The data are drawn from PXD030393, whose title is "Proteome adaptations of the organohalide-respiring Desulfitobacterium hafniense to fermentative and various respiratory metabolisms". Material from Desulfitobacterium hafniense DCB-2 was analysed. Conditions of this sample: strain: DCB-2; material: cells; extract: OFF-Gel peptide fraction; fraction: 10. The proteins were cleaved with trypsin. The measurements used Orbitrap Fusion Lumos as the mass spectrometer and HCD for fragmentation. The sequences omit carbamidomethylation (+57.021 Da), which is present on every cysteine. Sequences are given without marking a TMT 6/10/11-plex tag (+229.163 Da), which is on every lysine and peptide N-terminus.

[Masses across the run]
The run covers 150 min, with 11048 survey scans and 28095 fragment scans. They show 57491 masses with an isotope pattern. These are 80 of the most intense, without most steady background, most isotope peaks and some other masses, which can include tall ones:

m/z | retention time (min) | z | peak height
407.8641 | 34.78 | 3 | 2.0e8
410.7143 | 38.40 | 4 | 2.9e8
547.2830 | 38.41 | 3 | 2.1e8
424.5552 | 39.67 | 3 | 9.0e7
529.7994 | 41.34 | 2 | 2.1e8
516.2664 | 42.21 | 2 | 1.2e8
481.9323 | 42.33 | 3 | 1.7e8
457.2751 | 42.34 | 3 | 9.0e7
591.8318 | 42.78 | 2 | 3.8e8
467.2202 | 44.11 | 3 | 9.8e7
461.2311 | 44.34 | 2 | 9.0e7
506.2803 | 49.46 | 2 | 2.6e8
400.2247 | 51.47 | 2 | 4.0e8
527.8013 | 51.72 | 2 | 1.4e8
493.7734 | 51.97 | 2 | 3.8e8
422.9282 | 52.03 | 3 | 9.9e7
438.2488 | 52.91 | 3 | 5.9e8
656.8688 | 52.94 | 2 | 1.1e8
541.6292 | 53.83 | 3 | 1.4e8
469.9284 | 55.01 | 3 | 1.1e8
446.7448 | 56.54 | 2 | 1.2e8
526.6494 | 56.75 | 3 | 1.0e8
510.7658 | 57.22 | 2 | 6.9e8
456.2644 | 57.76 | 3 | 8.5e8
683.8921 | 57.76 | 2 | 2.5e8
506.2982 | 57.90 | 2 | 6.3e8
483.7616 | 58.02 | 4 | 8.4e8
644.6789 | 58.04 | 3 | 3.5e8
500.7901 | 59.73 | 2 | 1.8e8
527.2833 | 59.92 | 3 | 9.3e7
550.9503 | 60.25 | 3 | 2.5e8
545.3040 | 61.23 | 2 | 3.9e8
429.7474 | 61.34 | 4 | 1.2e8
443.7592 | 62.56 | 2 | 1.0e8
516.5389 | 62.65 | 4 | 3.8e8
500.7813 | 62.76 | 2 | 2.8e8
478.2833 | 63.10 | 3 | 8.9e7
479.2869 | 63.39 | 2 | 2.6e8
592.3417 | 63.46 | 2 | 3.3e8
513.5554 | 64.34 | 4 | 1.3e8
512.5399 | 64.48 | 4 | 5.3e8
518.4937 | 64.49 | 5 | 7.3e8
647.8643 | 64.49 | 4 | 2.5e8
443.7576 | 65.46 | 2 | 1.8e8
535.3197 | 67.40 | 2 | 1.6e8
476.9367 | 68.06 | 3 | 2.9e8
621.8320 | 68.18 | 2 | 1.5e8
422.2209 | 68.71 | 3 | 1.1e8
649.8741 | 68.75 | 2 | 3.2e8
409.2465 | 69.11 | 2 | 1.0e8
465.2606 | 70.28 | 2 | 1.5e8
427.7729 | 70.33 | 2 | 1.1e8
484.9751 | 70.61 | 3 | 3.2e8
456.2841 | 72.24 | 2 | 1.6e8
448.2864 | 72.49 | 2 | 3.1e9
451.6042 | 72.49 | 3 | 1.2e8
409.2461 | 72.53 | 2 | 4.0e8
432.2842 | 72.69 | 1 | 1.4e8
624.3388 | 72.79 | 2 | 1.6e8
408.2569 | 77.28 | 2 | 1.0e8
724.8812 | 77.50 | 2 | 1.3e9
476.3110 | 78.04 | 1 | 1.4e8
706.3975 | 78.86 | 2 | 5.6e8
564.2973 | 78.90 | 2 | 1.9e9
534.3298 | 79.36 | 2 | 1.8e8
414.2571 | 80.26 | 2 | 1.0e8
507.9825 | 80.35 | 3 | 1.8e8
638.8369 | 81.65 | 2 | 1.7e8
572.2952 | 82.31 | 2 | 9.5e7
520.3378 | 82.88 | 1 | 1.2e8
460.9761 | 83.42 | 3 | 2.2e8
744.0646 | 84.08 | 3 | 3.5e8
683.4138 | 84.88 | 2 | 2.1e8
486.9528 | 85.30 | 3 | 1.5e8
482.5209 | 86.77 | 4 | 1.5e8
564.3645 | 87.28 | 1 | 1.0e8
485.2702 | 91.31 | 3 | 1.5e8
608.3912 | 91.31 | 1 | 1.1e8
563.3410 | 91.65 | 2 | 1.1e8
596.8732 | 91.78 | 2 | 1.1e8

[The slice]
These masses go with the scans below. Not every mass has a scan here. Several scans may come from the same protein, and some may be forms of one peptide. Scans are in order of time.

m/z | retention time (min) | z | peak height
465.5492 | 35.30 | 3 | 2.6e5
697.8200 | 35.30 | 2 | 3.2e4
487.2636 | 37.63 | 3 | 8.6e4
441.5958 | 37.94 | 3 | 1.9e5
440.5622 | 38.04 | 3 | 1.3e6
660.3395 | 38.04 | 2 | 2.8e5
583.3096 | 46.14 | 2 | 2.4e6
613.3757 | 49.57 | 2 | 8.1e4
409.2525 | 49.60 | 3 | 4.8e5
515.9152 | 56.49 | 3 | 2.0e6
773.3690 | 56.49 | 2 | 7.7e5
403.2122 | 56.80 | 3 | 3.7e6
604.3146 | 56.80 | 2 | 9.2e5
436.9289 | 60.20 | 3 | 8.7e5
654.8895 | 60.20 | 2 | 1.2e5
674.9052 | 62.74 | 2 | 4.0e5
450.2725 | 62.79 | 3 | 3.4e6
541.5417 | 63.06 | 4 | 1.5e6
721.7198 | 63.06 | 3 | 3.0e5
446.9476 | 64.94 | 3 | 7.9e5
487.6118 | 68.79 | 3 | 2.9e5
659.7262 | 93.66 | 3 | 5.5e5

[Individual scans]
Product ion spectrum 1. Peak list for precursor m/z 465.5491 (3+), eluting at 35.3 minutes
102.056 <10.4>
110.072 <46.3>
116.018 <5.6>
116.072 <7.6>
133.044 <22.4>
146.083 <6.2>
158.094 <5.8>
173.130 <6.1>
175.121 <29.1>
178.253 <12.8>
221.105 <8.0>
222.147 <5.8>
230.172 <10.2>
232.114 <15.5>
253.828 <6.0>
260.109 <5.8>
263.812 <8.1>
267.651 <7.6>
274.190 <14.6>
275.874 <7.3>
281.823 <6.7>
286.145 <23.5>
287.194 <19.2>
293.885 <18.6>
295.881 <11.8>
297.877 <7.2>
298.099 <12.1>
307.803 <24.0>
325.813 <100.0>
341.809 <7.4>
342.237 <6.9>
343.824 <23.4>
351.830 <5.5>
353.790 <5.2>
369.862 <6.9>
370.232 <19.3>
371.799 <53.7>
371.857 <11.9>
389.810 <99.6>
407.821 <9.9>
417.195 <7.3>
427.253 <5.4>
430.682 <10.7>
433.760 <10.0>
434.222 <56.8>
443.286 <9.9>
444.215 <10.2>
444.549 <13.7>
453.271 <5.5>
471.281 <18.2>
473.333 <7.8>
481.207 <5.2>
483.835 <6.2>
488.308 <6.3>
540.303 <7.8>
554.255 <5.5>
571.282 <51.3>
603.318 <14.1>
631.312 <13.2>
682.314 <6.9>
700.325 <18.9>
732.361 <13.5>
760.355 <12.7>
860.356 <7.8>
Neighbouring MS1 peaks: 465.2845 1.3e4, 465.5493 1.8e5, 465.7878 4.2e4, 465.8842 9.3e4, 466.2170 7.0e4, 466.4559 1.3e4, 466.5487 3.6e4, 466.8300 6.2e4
Peptide: GM[Oxidation]TCEHCVR (99%)
What each peak is: y1 (175.121); y2 (274.190); y4 (571.282); y4^2+ (286.145); y5 (700.325); y6 (860.356); y6^2+ (430.682); b1 (287.194); b6^2+ (481.207); y1-NH3 (158.094); y3-NH3 (417.195); y4-NH3 (554.255); y5-H2O (682.314); b2-CH4SO (370.232); b3-CH4SO (471.281); b4-CH4SO (631.312); b5-CH4SO (760.355); precursor-CH4SO^3+ (444.215); immonium E (102.056); immonium H (110.072); immonium C(cam) (133.044); cleaved tag (230.172); precursor-CH4SO^3+ isotope (444.549)

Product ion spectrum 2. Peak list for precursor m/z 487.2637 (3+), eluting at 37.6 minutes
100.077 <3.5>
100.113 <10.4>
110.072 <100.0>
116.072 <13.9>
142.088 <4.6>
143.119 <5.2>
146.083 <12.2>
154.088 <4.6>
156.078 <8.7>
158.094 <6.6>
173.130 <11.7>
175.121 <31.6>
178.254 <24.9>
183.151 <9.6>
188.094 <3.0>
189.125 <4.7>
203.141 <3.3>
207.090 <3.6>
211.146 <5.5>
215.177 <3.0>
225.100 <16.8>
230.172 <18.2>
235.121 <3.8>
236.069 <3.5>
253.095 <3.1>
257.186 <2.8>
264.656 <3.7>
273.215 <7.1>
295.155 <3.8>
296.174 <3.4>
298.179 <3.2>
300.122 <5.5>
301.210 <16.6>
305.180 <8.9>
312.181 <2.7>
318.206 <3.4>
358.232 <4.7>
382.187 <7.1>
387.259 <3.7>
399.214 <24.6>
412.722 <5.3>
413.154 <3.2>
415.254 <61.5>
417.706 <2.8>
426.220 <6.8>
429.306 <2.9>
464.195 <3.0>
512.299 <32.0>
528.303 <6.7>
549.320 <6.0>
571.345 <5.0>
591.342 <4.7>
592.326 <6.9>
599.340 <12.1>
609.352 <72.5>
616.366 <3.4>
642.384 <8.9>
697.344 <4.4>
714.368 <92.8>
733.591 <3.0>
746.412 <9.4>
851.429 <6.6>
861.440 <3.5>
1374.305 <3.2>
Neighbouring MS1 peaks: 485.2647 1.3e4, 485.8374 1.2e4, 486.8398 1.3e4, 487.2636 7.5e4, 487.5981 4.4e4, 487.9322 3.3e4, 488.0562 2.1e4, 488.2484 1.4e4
Peptide: ANP[Oxidation]ADHPLSHR (90%)
What each peak is: y1 (175.121); y2 (312.181); y3 (399.214); y4 (512.299); y5 (609.352); y5^2+ (305.180); y6 (746.412); y7 (861.440); b1 (301.210); b2 (415.254); b3 (528.303); b4 (599.340); b5 (714.368); b6 (851.429); b6^2+ (426.220); y1-NH3 (158.094); y2-NH3 (295.155); y3-NH3 (382.187); y5-H2O (591.342); y5-NH3 (592.326); y5-H2O^2+ (296.174); b5-NH3 (697.344); b6-NH3^2+ (417.706); a1 (273.215); a2 (387.259); a4 (571.345); internal PL-CO (183.151); internal SH-H2O (207.090); internal PL (211.146); internal SH (225.100); internal HP (235.121); internal DH (253.095); internal PLS (298.179); internal P[Oxidation]AD (300.122); immonium H (110.072); cleaved tag (230.172)

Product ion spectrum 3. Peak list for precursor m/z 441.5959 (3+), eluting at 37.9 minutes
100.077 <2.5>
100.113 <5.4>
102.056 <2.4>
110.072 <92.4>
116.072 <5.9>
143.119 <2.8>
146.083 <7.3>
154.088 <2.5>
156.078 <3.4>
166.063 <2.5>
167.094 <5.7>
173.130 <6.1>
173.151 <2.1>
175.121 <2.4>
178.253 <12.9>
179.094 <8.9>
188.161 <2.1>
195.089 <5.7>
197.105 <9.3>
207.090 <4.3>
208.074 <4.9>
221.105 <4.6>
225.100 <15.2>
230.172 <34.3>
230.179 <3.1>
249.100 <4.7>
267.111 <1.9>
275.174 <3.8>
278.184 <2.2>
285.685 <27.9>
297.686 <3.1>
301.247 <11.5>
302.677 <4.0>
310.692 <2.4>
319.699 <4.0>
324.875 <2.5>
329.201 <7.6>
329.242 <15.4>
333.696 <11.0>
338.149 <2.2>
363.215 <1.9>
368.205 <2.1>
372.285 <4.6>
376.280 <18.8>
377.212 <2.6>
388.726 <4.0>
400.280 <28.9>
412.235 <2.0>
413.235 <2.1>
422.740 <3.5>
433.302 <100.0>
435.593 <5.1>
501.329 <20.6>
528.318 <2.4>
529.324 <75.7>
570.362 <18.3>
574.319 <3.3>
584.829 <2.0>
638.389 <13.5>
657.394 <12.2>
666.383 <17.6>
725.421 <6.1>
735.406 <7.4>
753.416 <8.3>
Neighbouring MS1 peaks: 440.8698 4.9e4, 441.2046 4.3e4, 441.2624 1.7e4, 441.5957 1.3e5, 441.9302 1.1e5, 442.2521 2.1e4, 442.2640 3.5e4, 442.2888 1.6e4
Peptide: VAEHSHGK (99%)
What each peak is: y1 (376.280); y2 (433.302); y3 (570.362); y3^2+ (285.685); y4 (657.394); y4^2+ (329.201); b1 (329.242); b2 (400.280); b3 (529.324); b4 (666.383); b4^2+ (333.696); b5 (753.416); b5^2+ (377.212); y5-H2O^2+ (388.726); b5-H2O (735.406); b5-H2O^2+ (368.205); a1 (301.247); a2 (372.285); a3 (501.329); a4 (638.389); a5 (725.421); precursor-H2O^3+ (435.593); internal HG-CO (167.094); internal HG (195.089); internal HS-CO (197.105); internal HS-H2O (207.090); internal HS (225.100); internal EH-H2O (249.100); internal EH (267.111); internal AEH (338.149); immonium E (102.056); immonium H (110.072); cleaved tag (230.172)

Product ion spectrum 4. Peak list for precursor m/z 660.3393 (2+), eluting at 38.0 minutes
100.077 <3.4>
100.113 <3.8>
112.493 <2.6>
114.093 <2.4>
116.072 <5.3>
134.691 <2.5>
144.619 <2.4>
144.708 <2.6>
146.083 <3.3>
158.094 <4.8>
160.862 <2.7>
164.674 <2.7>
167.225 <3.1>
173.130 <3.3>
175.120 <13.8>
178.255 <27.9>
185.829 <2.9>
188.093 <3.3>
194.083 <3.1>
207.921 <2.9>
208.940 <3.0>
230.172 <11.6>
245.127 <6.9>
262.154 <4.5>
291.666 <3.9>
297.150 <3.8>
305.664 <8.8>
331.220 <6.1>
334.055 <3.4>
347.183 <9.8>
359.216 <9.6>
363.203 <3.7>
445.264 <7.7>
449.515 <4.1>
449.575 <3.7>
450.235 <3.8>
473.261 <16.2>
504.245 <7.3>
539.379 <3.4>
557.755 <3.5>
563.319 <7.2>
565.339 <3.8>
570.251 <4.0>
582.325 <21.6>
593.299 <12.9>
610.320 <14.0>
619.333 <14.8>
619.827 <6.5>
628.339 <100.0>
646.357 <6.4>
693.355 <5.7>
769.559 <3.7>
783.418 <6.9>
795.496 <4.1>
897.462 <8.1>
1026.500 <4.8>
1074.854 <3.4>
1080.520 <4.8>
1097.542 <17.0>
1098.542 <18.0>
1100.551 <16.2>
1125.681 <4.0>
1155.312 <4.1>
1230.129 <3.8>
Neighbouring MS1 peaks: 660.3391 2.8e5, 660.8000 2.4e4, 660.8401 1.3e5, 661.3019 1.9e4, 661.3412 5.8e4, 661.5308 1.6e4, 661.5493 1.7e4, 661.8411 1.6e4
Peptide: ENHM[Oxidation]LSTSR (99%)
What each peak is: y1 (175.120); y2 (262.154); y3 (363.203); y4 (450.235); y5 (563.319); b1 (359.216); b2 (473.261); b3 (610.320); y1-NH3 (158.094); y2-NH3 (245.127); y6-CH4SO (646.357); y7-CH4SO (783.418); y8-CH4SO (897.462); b3-NH3 (593.299); b4-CH4SO (693.355); a1 (331.220); a2 (445.264); a3 (582.325); precursor-CH4SO^2+ (628.339); cleaved tag (230.172)

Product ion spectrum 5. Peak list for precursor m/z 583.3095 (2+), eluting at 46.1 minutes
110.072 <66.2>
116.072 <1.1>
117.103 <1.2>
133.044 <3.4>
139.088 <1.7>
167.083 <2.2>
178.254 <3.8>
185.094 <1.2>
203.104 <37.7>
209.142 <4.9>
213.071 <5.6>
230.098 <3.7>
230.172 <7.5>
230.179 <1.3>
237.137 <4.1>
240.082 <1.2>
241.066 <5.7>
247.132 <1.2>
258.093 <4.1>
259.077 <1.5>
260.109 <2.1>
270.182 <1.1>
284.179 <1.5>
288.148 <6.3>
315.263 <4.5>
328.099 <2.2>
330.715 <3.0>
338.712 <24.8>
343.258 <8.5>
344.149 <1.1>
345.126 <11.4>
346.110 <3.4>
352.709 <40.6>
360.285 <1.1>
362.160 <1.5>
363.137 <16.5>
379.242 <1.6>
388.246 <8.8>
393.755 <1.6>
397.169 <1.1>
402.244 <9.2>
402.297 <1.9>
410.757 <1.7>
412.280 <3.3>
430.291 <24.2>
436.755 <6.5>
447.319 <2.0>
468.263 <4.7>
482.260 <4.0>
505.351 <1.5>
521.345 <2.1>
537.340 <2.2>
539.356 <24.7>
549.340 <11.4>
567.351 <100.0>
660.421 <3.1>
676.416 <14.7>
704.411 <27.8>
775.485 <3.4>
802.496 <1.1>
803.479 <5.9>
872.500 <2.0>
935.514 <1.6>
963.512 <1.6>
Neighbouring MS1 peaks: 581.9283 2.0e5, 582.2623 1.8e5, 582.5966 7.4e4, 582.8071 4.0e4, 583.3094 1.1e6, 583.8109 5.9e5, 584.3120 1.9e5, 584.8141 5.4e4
Peptide: LSHHVCPS (98%)
What each peak is: y2 (203.104); y3 (363.137); b1 (343.258); b2 (430.291); b3 (567.351); b4 (704.411); b4^2+ (352.709); b5 (803.479); b5^2+ (402.244); b6 (963.512); b6^2+ (482.260); y2-H2O (185.094); y3-H2O (345.126); b2-H2O (412.280); b3-H2O (549.340); a1 (315.263); a2 (402.297); a3 (539.356); a4 (676.416); a5 (775.485); a6 (935.514); internal HV-CO (209.142); internal CP-CO (230.098); internal HV (237.137); internal CP (258.093); internal VC (260.109); internal SHH-H2O (344.149); internal SHH (362.160); internal HVC (397.169); immonium H (110.072); immonium C(cam) (133.044); cleaved tag (230.172)

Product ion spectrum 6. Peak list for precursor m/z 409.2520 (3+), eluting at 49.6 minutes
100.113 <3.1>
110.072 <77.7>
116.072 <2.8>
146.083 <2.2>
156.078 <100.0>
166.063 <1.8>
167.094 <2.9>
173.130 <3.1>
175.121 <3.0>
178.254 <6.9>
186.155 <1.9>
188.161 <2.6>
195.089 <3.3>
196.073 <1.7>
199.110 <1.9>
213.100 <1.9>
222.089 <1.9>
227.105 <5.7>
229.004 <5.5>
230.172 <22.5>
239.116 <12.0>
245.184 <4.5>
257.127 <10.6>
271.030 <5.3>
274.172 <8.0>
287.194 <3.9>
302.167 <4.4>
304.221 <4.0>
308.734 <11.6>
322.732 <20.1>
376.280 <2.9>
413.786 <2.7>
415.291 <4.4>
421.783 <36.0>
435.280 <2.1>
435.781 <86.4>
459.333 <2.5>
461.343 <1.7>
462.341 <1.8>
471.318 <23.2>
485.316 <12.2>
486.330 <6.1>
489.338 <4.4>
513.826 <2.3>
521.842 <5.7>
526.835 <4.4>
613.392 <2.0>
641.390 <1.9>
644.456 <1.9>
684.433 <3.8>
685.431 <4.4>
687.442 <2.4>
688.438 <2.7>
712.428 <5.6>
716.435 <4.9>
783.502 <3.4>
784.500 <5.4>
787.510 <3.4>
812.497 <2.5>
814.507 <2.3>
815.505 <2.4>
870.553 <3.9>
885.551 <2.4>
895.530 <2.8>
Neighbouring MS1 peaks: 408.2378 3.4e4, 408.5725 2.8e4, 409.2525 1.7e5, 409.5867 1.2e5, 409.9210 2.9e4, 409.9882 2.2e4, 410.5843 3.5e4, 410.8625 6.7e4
Peptide: GKPEVTH (90%)
What each peak is: y1 (156.078); y2 (257.127); b1 (287.194); b2 (644.456); b2^2+ (322.732); b4 (870.553); b4^2+ (435.781); b5^2+ (485.316); y2-H2O (239.116); b6-H2O^2+ (526.835); internal PE-CO (199.110); internal PE (227.105); immonium H (110.072); cleaved tag (230.172)

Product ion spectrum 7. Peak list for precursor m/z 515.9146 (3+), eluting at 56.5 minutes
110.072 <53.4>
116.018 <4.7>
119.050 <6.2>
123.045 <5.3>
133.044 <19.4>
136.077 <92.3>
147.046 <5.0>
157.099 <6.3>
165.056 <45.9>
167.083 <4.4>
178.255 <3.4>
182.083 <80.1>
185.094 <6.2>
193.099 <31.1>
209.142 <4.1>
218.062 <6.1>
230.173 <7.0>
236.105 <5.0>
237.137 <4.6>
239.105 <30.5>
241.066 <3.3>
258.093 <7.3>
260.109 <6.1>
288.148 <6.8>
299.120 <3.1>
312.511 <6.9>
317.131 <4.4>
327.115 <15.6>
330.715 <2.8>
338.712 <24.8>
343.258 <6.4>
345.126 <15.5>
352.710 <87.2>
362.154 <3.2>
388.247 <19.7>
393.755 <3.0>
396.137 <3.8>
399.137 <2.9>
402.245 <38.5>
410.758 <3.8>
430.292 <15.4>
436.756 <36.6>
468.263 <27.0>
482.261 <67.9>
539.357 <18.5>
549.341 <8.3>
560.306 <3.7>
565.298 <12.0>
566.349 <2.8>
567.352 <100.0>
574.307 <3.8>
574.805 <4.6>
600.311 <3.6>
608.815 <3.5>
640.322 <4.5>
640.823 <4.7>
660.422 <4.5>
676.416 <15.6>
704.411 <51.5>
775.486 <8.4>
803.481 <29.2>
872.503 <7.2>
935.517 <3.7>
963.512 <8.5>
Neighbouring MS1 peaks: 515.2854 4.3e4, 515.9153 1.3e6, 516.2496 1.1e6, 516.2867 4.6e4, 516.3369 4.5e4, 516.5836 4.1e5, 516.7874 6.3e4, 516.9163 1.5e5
Against scan 5, the neutral mass is about 380.12 Da heavier. Recurring here: scan 5's b2, b3, b4, b4^2+, b5, b5^2+, b6 and b6^2+.
Peptide: LSHHVCPSCGY (99%)
What each peak is: y1 (182.083); y2 (239.105); y3 (399.137); b1 (343.258); b2 (430.292); b3 (567.352); b4 (704.411); b4^2+ (352.710); b5 (803.481); b5^2+ (402.245); b6 (963.512); b6^2+ (482.261); b8^2+ (574.307); b3-H2O (549.341); b8-H2O^2+ (565.298); a3 (539.357); a4 (676.416); a5 (775.486); a6 (935.517); internal PS-CO (157.099); internal PS-H2O (167.083); internal PS (185.094); internal HV-CO (209.142); internal CG (218.062); internal HV (237.137); internal CP (258.093); internal VC (260.109); internal CPS-H2O (327.115); internal CPS (345.126); immonium H (110.072); immonium C(cam) (133.044); immonium Y (136.077); cleaved tag (230.173); b8^2+ isotope (574.805)

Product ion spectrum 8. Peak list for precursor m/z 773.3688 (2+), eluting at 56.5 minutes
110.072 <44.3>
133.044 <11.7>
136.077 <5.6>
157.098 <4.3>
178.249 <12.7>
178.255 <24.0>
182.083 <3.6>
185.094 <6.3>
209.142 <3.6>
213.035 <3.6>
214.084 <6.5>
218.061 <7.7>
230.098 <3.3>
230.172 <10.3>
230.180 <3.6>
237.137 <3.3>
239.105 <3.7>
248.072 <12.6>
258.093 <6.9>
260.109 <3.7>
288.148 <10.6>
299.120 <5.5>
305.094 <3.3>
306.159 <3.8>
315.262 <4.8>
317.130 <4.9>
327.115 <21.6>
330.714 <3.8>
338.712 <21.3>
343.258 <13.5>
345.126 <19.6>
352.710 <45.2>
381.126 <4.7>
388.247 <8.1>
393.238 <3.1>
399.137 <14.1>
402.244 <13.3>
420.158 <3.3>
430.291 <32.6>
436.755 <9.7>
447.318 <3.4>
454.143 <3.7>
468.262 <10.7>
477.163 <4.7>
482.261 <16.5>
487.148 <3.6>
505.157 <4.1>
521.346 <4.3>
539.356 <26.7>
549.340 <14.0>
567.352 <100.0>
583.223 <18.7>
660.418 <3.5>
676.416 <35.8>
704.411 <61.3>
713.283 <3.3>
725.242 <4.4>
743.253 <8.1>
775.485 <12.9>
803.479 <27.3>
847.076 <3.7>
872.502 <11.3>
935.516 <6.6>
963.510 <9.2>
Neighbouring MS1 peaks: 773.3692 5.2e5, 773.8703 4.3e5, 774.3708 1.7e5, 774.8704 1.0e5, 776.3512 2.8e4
The same neutral mass as scan 7, in a different charge state and at about the same time. Recurring here: that scan's b4, b5, b5^2+, b6, b6^2+, y1, y2 and y3.
Peptide: LSHHVCPSCGY (99%)
What each peak is: y1 (182.083); y2 (239.105); y3 (399.137); y5 (583.223); y6 (743.253); b1 (343.258); b2 (430.291); b3 (567.352); b4 (704.411); b5 (803.479); b5^2+ (402.244); b6 (963.510); b6^2+ (482.261); y3-H2O (381.126); y6-H2O (725.242); b3-H2O (549.340); b5-H2O^2+ (393.238); a1 (315.262); a3 (539.356); a4 (676.416); a5 (775.485); a6 (935.516); internal PS-CO (157.098); internal PS (185.094); internal HV-CO (209.142); internal CG (218.061); internal CP-CO (230.098); internal HV (237.137); internal SC (248.072); internal CP (258.093); internal VC (260.109); internal SCG (305.094); internal CPS-H2O (327.115); internal CPS (345.126); internal CPSC (505.157); immonium H (110.072); immonium C(cam) (133.044); immonium Y (136.077); cleaved tag (230.172)

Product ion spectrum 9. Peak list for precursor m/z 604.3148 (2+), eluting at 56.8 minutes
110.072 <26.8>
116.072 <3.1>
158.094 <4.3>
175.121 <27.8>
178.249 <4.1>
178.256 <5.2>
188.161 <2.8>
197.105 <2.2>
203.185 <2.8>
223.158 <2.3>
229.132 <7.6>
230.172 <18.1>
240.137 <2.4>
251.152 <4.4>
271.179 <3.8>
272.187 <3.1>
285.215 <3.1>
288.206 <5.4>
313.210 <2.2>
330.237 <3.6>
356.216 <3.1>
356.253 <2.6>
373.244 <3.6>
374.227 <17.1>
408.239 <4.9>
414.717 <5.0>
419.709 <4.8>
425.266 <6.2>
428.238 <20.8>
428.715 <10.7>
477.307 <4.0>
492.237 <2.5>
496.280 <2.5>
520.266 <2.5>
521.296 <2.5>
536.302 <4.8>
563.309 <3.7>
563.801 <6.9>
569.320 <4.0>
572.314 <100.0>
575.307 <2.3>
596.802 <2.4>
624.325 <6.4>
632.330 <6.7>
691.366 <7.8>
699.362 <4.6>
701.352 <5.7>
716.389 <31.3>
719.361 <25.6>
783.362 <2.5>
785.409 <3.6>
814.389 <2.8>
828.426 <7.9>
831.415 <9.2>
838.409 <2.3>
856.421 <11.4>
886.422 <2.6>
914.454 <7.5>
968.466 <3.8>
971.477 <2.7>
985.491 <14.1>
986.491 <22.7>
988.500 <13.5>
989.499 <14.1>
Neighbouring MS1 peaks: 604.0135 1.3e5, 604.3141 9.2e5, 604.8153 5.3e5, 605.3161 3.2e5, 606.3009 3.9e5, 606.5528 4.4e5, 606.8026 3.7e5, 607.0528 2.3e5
Peptide: M[Oxidation]DFGSHLR (99%)
What each peak is: y1 (175.121); y2 (288.206); y3 (425.266); y5 (569.320); y6 (716.389); y7 (831.415); b2 (492.237); b5 (783.362); y1-NH3 (158.094); y2-NH3 (271.179); y3-NH3 (408.239); y6-NH3 (699.362); y7-NH3 (814.389); b2-CH4SO (428.238); b3-CH4SO (575.307); b4-CH4SO (632.330); b5-CH4SO (719.361); b6-CH4SO (856.421); precursor-CH4SO^2+ (572.314); immonium H (110.072); cleaved tag (230.172)

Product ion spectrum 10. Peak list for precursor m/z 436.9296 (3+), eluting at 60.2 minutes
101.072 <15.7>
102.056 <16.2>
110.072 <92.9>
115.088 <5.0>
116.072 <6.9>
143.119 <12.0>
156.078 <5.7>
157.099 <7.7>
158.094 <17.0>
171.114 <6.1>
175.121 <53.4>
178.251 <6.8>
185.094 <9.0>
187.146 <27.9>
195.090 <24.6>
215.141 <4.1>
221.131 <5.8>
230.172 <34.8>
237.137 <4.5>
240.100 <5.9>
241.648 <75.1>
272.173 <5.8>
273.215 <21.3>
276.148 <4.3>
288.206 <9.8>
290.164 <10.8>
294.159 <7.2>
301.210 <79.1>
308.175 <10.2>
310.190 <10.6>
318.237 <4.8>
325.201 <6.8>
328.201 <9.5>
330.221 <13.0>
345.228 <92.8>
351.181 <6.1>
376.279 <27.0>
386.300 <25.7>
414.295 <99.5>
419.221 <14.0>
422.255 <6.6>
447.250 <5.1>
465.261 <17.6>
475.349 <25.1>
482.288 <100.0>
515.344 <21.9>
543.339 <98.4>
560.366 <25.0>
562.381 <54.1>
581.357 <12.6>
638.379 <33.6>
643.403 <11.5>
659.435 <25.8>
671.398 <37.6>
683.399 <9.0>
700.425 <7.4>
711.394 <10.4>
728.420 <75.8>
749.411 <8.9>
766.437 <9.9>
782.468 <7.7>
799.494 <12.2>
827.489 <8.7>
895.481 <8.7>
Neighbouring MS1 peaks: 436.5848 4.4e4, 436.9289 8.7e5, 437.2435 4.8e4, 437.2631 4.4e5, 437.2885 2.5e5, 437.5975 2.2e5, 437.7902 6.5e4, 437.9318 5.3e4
Peptide: AIEQGVHGLR (99%)
What each peak is: y1 (175.121); y2 (288.206); y3 (345.228); y4 (482.288); y4^2+ (241.648); y5 (581.357); y6 (638.379); y7 (766.437); y8 (895.481); b1 (301.210); b2 (414.295); b3 (543.339); b4 (671.398); b5 (728.420); b6 (827.489); y1-NH3 (158.094); y3-NH3 (328.201); y4-NH3 (465.261); y7-NH3 (749.411); b5-NH3 (711.394); a1 (273.215); a2 (386.300); a3 (515.344); a4 (643.403); a5 (700.425); a6 (799.494); internal GL-CO (143.119); internal GV (157.099); internal GL (171.114); internal HG (195.090); internal VH (237.137); internal GVH (294.159); internal HGL (308.175); internal GVHG (351.181); immonium Q (101.072); immonium E (102.056); immonium H (110.072); cleaved tag (230.172)

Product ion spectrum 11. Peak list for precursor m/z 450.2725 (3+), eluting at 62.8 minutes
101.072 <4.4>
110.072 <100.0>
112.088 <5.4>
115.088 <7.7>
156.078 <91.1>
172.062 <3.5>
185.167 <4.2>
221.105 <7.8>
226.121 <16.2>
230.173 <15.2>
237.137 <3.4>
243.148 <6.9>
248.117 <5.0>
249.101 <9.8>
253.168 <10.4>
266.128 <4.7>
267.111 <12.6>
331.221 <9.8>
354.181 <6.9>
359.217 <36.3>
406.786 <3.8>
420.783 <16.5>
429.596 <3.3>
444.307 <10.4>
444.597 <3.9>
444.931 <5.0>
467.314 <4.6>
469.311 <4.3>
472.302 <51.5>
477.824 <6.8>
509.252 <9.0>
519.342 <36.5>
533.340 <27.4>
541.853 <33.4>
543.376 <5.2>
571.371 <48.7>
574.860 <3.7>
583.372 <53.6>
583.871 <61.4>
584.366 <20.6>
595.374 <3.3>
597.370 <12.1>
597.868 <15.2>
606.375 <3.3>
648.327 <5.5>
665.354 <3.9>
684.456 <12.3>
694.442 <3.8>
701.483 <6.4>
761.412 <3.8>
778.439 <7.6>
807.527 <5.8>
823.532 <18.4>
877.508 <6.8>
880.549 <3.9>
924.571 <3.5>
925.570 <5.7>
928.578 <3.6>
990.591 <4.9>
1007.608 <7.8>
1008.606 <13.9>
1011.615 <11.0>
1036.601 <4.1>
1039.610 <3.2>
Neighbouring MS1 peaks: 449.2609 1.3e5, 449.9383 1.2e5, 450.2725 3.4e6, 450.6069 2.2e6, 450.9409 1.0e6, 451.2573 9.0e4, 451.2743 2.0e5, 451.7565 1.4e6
Peptide: EIVIRPQQH (99%)
What each peak is: y1 (156.078); y4 (509.252); y5 (665.354); y6 (778.439); y7 (877.508); y8 (990.591); b1 (359.217); b2 (472.302); b3 (571.371); b4 (684.456); b5^2+ (420.783); b6^2+ (469.311); b7^2+ (533.340); b8^2+ (597.370); y2-H2O (266.128); y2-NH3 (267.111); y5-NH3 (648.327); y6-NH3 (761.412); b5-NH3 (823.532); a1 (331.221); a2 (444.307); a3 (543.376); precursor-NH3^3+ (444.597); internal PQ (226.121); internal PQQ (354.181); immonium Q (101.072); immonium H (110.072); immonium R-NH3 (112.088); cleaved tag (230.173); precursor-NH3^3+ isotope (444.931); b8^2+ isotope (597.868)

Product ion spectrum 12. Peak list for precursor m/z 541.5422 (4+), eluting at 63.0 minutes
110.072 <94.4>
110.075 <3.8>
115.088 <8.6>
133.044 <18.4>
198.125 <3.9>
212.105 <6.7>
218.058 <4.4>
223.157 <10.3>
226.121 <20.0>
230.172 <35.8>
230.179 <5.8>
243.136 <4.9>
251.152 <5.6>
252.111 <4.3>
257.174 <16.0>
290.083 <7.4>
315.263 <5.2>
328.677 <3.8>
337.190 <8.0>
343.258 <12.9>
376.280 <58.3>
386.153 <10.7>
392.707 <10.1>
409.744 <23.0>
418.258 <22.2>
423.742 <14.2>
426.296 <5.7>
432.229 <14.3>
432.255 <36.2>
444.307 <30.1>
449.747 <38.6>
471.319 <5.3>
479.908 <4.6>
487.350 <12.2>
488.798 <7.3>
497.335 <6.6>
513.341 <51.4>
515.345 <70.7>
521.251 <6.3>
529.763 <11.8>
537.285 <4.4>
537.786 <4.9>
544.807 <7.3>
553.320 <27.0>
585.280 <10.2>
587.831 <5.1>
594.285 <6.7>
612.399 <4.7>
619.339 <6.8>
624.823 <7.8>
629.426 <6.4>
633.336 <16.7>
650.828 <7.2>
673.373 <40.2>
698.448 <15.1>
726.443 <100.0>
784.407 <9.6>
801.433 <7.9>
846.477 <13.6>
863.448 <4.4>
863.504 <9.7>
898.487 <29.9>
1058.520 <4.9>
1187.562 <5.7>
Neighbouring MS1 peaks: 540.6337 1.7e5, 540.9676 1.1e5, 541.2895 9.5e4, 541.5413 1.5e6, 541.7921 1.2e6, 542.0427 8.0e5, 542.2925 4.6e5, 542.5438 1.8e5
Peptide: LTAPNHIECPQCHK (99%)
What each peak is: y1 (376.280); y2 (513.341); y2^2+ (257.174); y3 (673.373); y3^2+ (337.190); y4 (801.433); y5 (898.487); y5^2+ (449.747); y6 (1058.520); y6^2+ (529.763); y7 (1187.562); y7^2+ (594.285); y8^2+ (650.828); y9^3+ (479.908); b1 (343.258); b2 (444.307); b3 (515.345); b4 (612.399); b5 (726.443); b6 (863.504); b6^2+ (432.255); b7^2+ (488.798); b8^2+ (553.320); b9^2+ (633.336); y3-NH3^2+ (328.677); y4-NH3 (784.407); y4-NH3^2+ (392.707); y6-NH3^2+ (521.251); y7-H2O^2+ (585.280); b2-H2O (426.296); b3-H2O (497.335); b6-NH3 (846.477); b6-NH3^2+ (423.742); b8-NH3^2+ (544.807); b9-NH3^2+ (624.823); a1 (315.263); a3 (487.350); a5 (698.448); precursor-NH3^4+ (537.285); internal PQ-CO (198.125); internal PN (212.105); internal HI-CO (223.157); internal PQ (226.121); internal IE (243.136); internal HI (251.152); internal NH (252.111); internal EC (290.083); internal CPQ (386.153); immonium H (110.072); immonium C(cam) (133.044); cleaved tag (230.172)

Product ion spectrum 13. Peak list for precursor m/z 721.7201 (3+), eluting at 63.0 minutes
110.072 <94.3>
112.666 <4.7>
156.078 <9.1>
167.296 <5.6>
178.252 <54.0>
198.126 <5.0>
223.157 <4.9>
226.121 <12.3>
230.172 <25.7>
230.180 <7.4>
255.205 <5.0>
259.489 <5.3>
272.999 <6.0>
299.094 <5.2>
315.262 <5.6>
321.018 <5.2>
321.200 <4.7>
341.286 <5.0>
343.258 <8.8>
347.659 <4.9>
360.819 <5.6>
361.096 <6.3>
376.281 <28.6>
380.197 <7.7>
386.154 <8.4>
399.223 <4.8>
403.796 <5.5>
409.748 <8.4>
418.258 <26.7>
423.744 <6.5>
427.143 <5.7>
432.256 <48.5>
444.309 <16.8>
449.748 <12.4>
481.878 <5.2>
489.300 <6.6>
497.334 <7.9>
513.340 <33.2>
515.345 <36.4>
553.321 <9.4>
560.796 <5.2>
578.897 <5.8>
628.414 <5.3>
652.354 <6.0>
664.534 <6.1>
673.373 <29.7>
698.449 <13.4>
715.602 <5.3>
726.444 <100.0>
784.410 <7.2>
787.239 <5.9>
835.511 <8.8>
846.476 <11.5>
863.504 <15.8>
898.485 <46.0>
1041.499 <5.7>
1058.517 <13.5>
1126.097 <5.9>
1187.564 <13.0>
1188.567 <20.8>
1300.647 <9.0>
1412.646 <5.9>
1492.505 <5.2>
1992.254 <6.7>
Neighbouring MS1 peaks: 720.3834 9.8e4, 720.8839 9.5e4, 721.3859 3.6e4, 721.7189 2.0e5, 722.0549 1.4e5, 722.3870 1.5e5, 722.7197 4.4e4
The same neutral mass as scan 12, at another charge and at about the same time. Shared peaks include that scan's b8^2+, y1, y2, y3, y5, y5^2+, y6 and y7.
Peptide: LTAPNHIECPQCHK (99%)
What each peak is: y1 (376.281); y2 (513.340); y3 (673.373); y5 (898.485); y5^2+ (449.748); y6 (1058.517); y7 (1187.564); y8 (1300.647); b1 (343.258); b2 (444.309); b3 (515.345); b5 (726.444); b6 (863.504); b6^2+ (432.256); b8^2+ (553.321); y4-NH3 (784.410); y6-NH3 (1041.499); b3-H2O (497.334); b6-NH3 (846.476); b6-NH3^2+ (423.744); a1 (315.262); a5 (698.449); a6 (835.511); internal PQ-CO (198.126); internal PQ (226.121); internal HIE (380.197); internal CPQ (386.154); immonium H (110.072); cleaved tag (230.172)

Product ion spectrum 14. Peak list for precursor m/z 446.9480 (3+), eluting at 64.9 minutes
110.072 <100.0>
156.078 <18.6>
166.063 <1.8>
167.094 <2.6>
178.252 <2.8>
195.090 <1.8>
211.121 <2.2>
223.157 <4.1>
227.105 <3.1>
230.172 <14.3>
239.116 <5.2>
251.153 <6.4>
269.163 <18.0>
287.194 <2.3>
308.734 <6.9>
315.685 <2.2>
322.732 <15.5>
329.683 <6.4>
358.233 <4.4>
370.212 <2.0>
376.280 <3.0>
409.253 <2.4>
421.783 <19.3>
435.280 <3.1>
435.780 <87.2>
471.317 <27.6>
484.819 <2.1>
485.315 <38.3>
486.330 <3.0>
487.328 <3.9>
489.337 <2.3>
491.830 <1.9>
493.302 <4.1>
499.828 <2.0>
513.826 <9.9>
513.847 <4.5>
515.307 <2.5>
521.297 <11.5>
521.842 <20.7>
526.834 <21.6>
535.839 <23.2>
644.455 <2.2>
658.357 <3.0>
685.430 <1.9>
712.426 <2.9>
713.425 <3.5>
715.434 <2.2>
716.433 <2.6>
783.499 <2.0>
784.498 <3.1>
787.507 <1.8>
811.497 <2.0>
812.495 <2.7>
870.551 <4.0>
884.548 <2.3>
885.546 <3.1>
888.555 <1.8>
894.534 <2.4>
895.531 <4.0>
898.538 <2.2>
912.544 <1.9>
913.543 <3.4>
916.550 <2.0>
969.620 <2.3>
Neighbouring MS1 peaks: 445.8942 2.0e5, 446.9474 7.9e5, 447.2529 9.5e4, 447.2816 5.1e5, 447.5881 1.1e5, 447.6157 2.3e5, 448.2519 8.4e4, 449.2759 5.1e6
Relative to scan 6, the neutral mass is about 113.09 Da heavier. The peaks in common include that scan's b1, b2, b2^2+, b4, b4^2+ and b5^2+. Shifted by that mass: scan 6's y1 to 269.163 (y2 here), y2 to 370.212 (y3 here).
Peptide: GKPEVTHL (90%)
What each peak is: y2 (269.163); y3 (370.212); b1 (287.194); b2 (644.455); b2^2+ (322.732); b4 (870.551); b4^2+ (435.780); b5 (969.620); b5^2+ (485.315); b6^2+ (535.839); y2-H2O (251.153); b6-H2O^2+ (526.834); internal TH-CO (211.121); internal PE (227.105); internal TH (239.116); immonium H (110.072); cleaved tag (230.172)

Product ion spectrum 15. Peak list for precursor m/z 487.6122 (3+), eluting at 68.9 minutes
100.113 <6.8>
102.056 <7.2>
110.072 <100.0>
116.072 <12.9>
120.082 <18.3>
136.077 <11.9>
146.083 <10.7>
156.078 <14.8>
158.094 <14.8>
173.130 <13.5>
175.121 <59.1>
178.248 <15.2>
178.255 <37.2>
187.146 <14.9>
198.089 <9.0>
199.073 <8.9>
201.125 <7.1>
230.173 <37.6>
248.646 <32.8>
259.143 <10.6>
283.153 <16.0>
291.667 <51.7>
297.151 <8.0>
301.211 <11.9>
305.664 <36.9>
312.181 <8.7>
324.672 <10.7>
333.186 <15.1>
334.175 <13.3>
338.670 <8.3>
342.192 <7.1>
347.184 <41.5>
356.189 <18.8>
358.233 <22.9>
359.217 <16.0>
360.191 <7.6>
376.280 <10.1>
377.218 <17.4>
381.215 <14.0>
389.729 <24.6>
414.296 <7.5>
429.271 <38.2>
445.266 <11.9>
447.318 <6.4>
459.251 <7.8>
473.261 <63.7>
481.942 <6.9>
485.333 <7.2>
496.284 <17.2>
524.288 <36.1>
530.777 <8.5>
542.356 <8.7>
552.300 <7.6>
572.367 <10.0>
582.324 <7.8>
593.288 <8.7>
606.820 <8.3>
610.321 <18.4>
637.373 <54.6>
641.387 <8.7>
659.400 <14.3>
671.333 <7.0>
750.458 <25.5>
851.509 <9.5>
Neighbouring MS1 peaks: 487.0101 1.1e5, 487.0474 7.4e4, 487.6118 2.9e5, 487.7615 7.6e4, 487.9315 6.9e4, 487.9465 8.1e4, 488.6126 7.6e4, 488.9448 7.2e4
Peptide: ENHTILFTTR (99%)
What each peak is: y1 (175.121); y3 (377.218); y4 (524.288); y5 (637.373); y6 (750.458); y7 (851.509); b1 (359.217); b2 (473.261); b3 (610.321); b3^2+ (305.664); b4^2+ (356.189); y1-NH3 (158.094); y2-NH3 (259.143); y3-NH3 (360.191); b3-NH3^2+ (297.151); b4-H2O^2+ (347.184); a2 (445.266); a3 (582.324); immonium E (102.056); immonium H (110.072); immonium F (120.082); cleaved tag (230.173)

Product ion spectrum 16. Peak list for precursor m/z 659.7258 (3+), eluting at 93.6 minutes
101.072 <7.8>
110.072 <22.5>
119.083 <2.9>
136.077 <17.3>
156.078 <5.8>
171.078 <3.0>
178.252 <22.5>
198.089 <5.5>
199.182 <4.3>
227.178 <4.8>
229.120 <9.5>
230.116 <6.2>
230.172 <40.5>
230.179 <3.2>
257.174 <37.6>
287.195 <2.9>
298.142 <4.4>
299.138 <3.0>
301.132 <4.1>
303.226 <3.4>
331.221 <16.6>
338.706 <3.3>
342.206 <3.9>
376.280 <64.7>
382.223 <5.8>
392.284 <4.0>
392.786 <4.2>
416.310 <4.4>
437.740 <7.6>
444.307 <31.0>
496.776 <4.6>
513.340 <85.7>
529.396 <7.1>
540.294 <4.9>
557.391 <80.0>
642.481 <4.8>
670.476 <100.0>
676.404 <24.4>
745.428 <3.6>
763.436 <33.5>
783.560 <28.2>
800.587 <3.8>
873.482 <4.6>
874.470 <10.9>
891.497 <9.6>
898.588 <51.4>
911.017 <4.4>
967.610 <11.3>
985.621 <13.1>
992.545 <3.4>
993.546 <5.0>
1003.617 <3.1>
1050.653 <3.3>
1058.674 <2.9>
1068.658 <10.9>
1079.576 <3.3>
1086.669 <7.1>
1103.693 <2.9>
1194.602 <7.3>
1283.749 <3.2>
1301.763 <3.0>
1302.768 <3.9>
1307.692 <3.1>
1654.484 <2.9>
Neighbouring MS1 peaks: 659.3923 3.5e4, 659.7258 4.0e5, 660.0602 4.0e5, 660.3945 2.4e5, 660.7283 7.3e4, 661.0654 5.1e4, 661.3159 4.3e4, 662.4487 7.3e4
Peptide: TLLLLDSTQSYHK (99%)
What each peak is: y1 (376.280); y2 (513.340); y2^2+ (257.174); y3 (676.404); y3^2+ (338.706); y4 (763.436); y4^2+ (382.223); y5 (891.497); y6 (992.545); y6^2+ (496.776); y7 (1079.576); y7^2+ (540.294); y8 (1194.602); y9 (1307.692); b1 (331.221); b2 (444.307); b3 (557.391); b4 (670.476); b5 (783.560); b6 (898.588); b7 (985.621); b8 (1086.669); b10 (1301.763); y4-H2O (745.428); y5-H2O (873.482); y5-NH3 (874.470); y5-NH3^2+ (437.740); b7-H2O (967.610); b8-H2O (1068.658); b10-H2O (1283.749); a1 (303.226); a2 (416.310); a3 (529.396); a4 (642.481); a8 (1058.674); internal LL-CO (199.182); internal LL (227.178); internal LD (229.120); internal TQ (230.116); internal YH (301.132); internal LLD (342.206); immonium Q (101.072); immonium H (110.072); immonium Y (136.077); cleaved tag (230.172); b10 isotope (1302.768)

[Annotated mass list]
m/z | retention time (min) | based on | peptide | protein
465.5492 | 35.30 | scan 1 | GM[Oxidation]TCEHCVR | Copper-exporting P-type ATPase (B8FRI3)
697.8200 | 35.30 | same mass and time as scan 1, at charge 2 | GM[Oxidation]TCEHCVR | Copper-exporting P-type ATPase (B8FRI3)
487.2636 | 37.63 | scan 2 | ANP[Oxidation]ADHPLSHR | Ni/Fe-hydrogenase, b-type cytochrome subunit (B8FWF5)
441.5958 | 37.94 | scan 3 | VAEHSHGK | Arsenite-activated ATPase ArsA (B8G132)
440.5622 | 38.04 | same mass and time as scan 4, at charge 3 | ENHM[Oxidation]LSTSR | Transcriptional regulator, XRE family (B8FPS8)
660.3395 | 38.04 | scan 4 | ENHM[Oxidation]LSTSR | Transcriptional regulator, XRE family (B8FPS8)
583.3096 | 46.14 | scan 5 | LSHHVCPS | rpmF
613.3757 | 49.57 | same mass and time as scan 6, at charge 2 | GKPEVTH | Copper-exporting P-type ATPase (B8FRI3)
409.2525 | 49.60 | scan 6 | GKPEVTH | Copper-exporting P-type ATPase (B8FRI3)
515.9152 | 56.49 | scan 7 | LSHHVCPSCGY | rpmF
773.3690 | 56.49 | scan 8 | LSHHVCPSCGY | rpmF
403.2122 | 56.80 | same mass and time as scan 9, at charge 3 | M[Oxidation]DFGSHLR | Transcriptional regulator, XRE family (B8FPS8)
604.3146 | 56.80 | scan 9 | M[Oxidation]DFGSHLR | Transcriptional regulator, XRE family (B8FPS8)
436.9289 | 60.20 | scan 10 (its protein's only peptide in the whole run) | AIEQGVHGLR | ispG (rests on one peptide)
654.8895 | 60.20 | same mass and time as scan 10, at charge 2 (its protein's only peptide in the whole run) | AIEQGVHGLR | ispG (rests on one peptide)
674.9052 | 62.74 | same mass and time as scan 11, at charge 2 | EIVIRPQQH | Transcriptional regulator, XRE family (B8FPS8)
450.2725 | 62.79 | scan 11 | EIVIRPQQH | Transcriptional regulator, XRE family (B8FPS8)
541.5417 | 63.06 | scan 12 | LTAPNHIECPQCHK | rpmF
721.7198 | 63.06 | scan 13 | LTAPNHIECPQCHK | rpmF
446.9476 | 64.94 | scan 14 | GKPEVTHL | Copper-exporting P-type ATPase (B8FRI3)
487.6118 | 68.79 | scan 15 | ENHTILFTTR | Transcriptional regulator, XRE family (B8FPS8)
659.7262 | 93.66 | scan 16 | TLLLLDSTQSYHK | Arsenite-activated ATPase ArsA (B8G132)

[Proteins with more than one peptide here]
- Scans 1, 6 and 14: 3 peptides of Copper-exporting P-type ATPase (Dhaf_3727, B8FRI3). These scans cover residues 95-103 and 669-676 of its 976 residues.
- Scans 3 and 16: 2 peptides of Arsenite-activated ATPase ArsA (Dhaf_1189, B8G132). These scans cover residues 451-463 and 552-559 of its 578 residues.
- Scans 4, 9, 11 and 15: 4 peptides of Transcriptional regulator, XRE family (Dhaf_1696, B8FPS8). These scans cover residues 1-8, 12-20, 217-226 and 314-322 of its 371 residues.
- Scans 5, 7, 8, 12 and 13: 3 peptides of Large ribosomal subunit protein bL32 (rpmF, B8FRT0). These scans cover residues 22-35 and 38-48 of its 59 residues.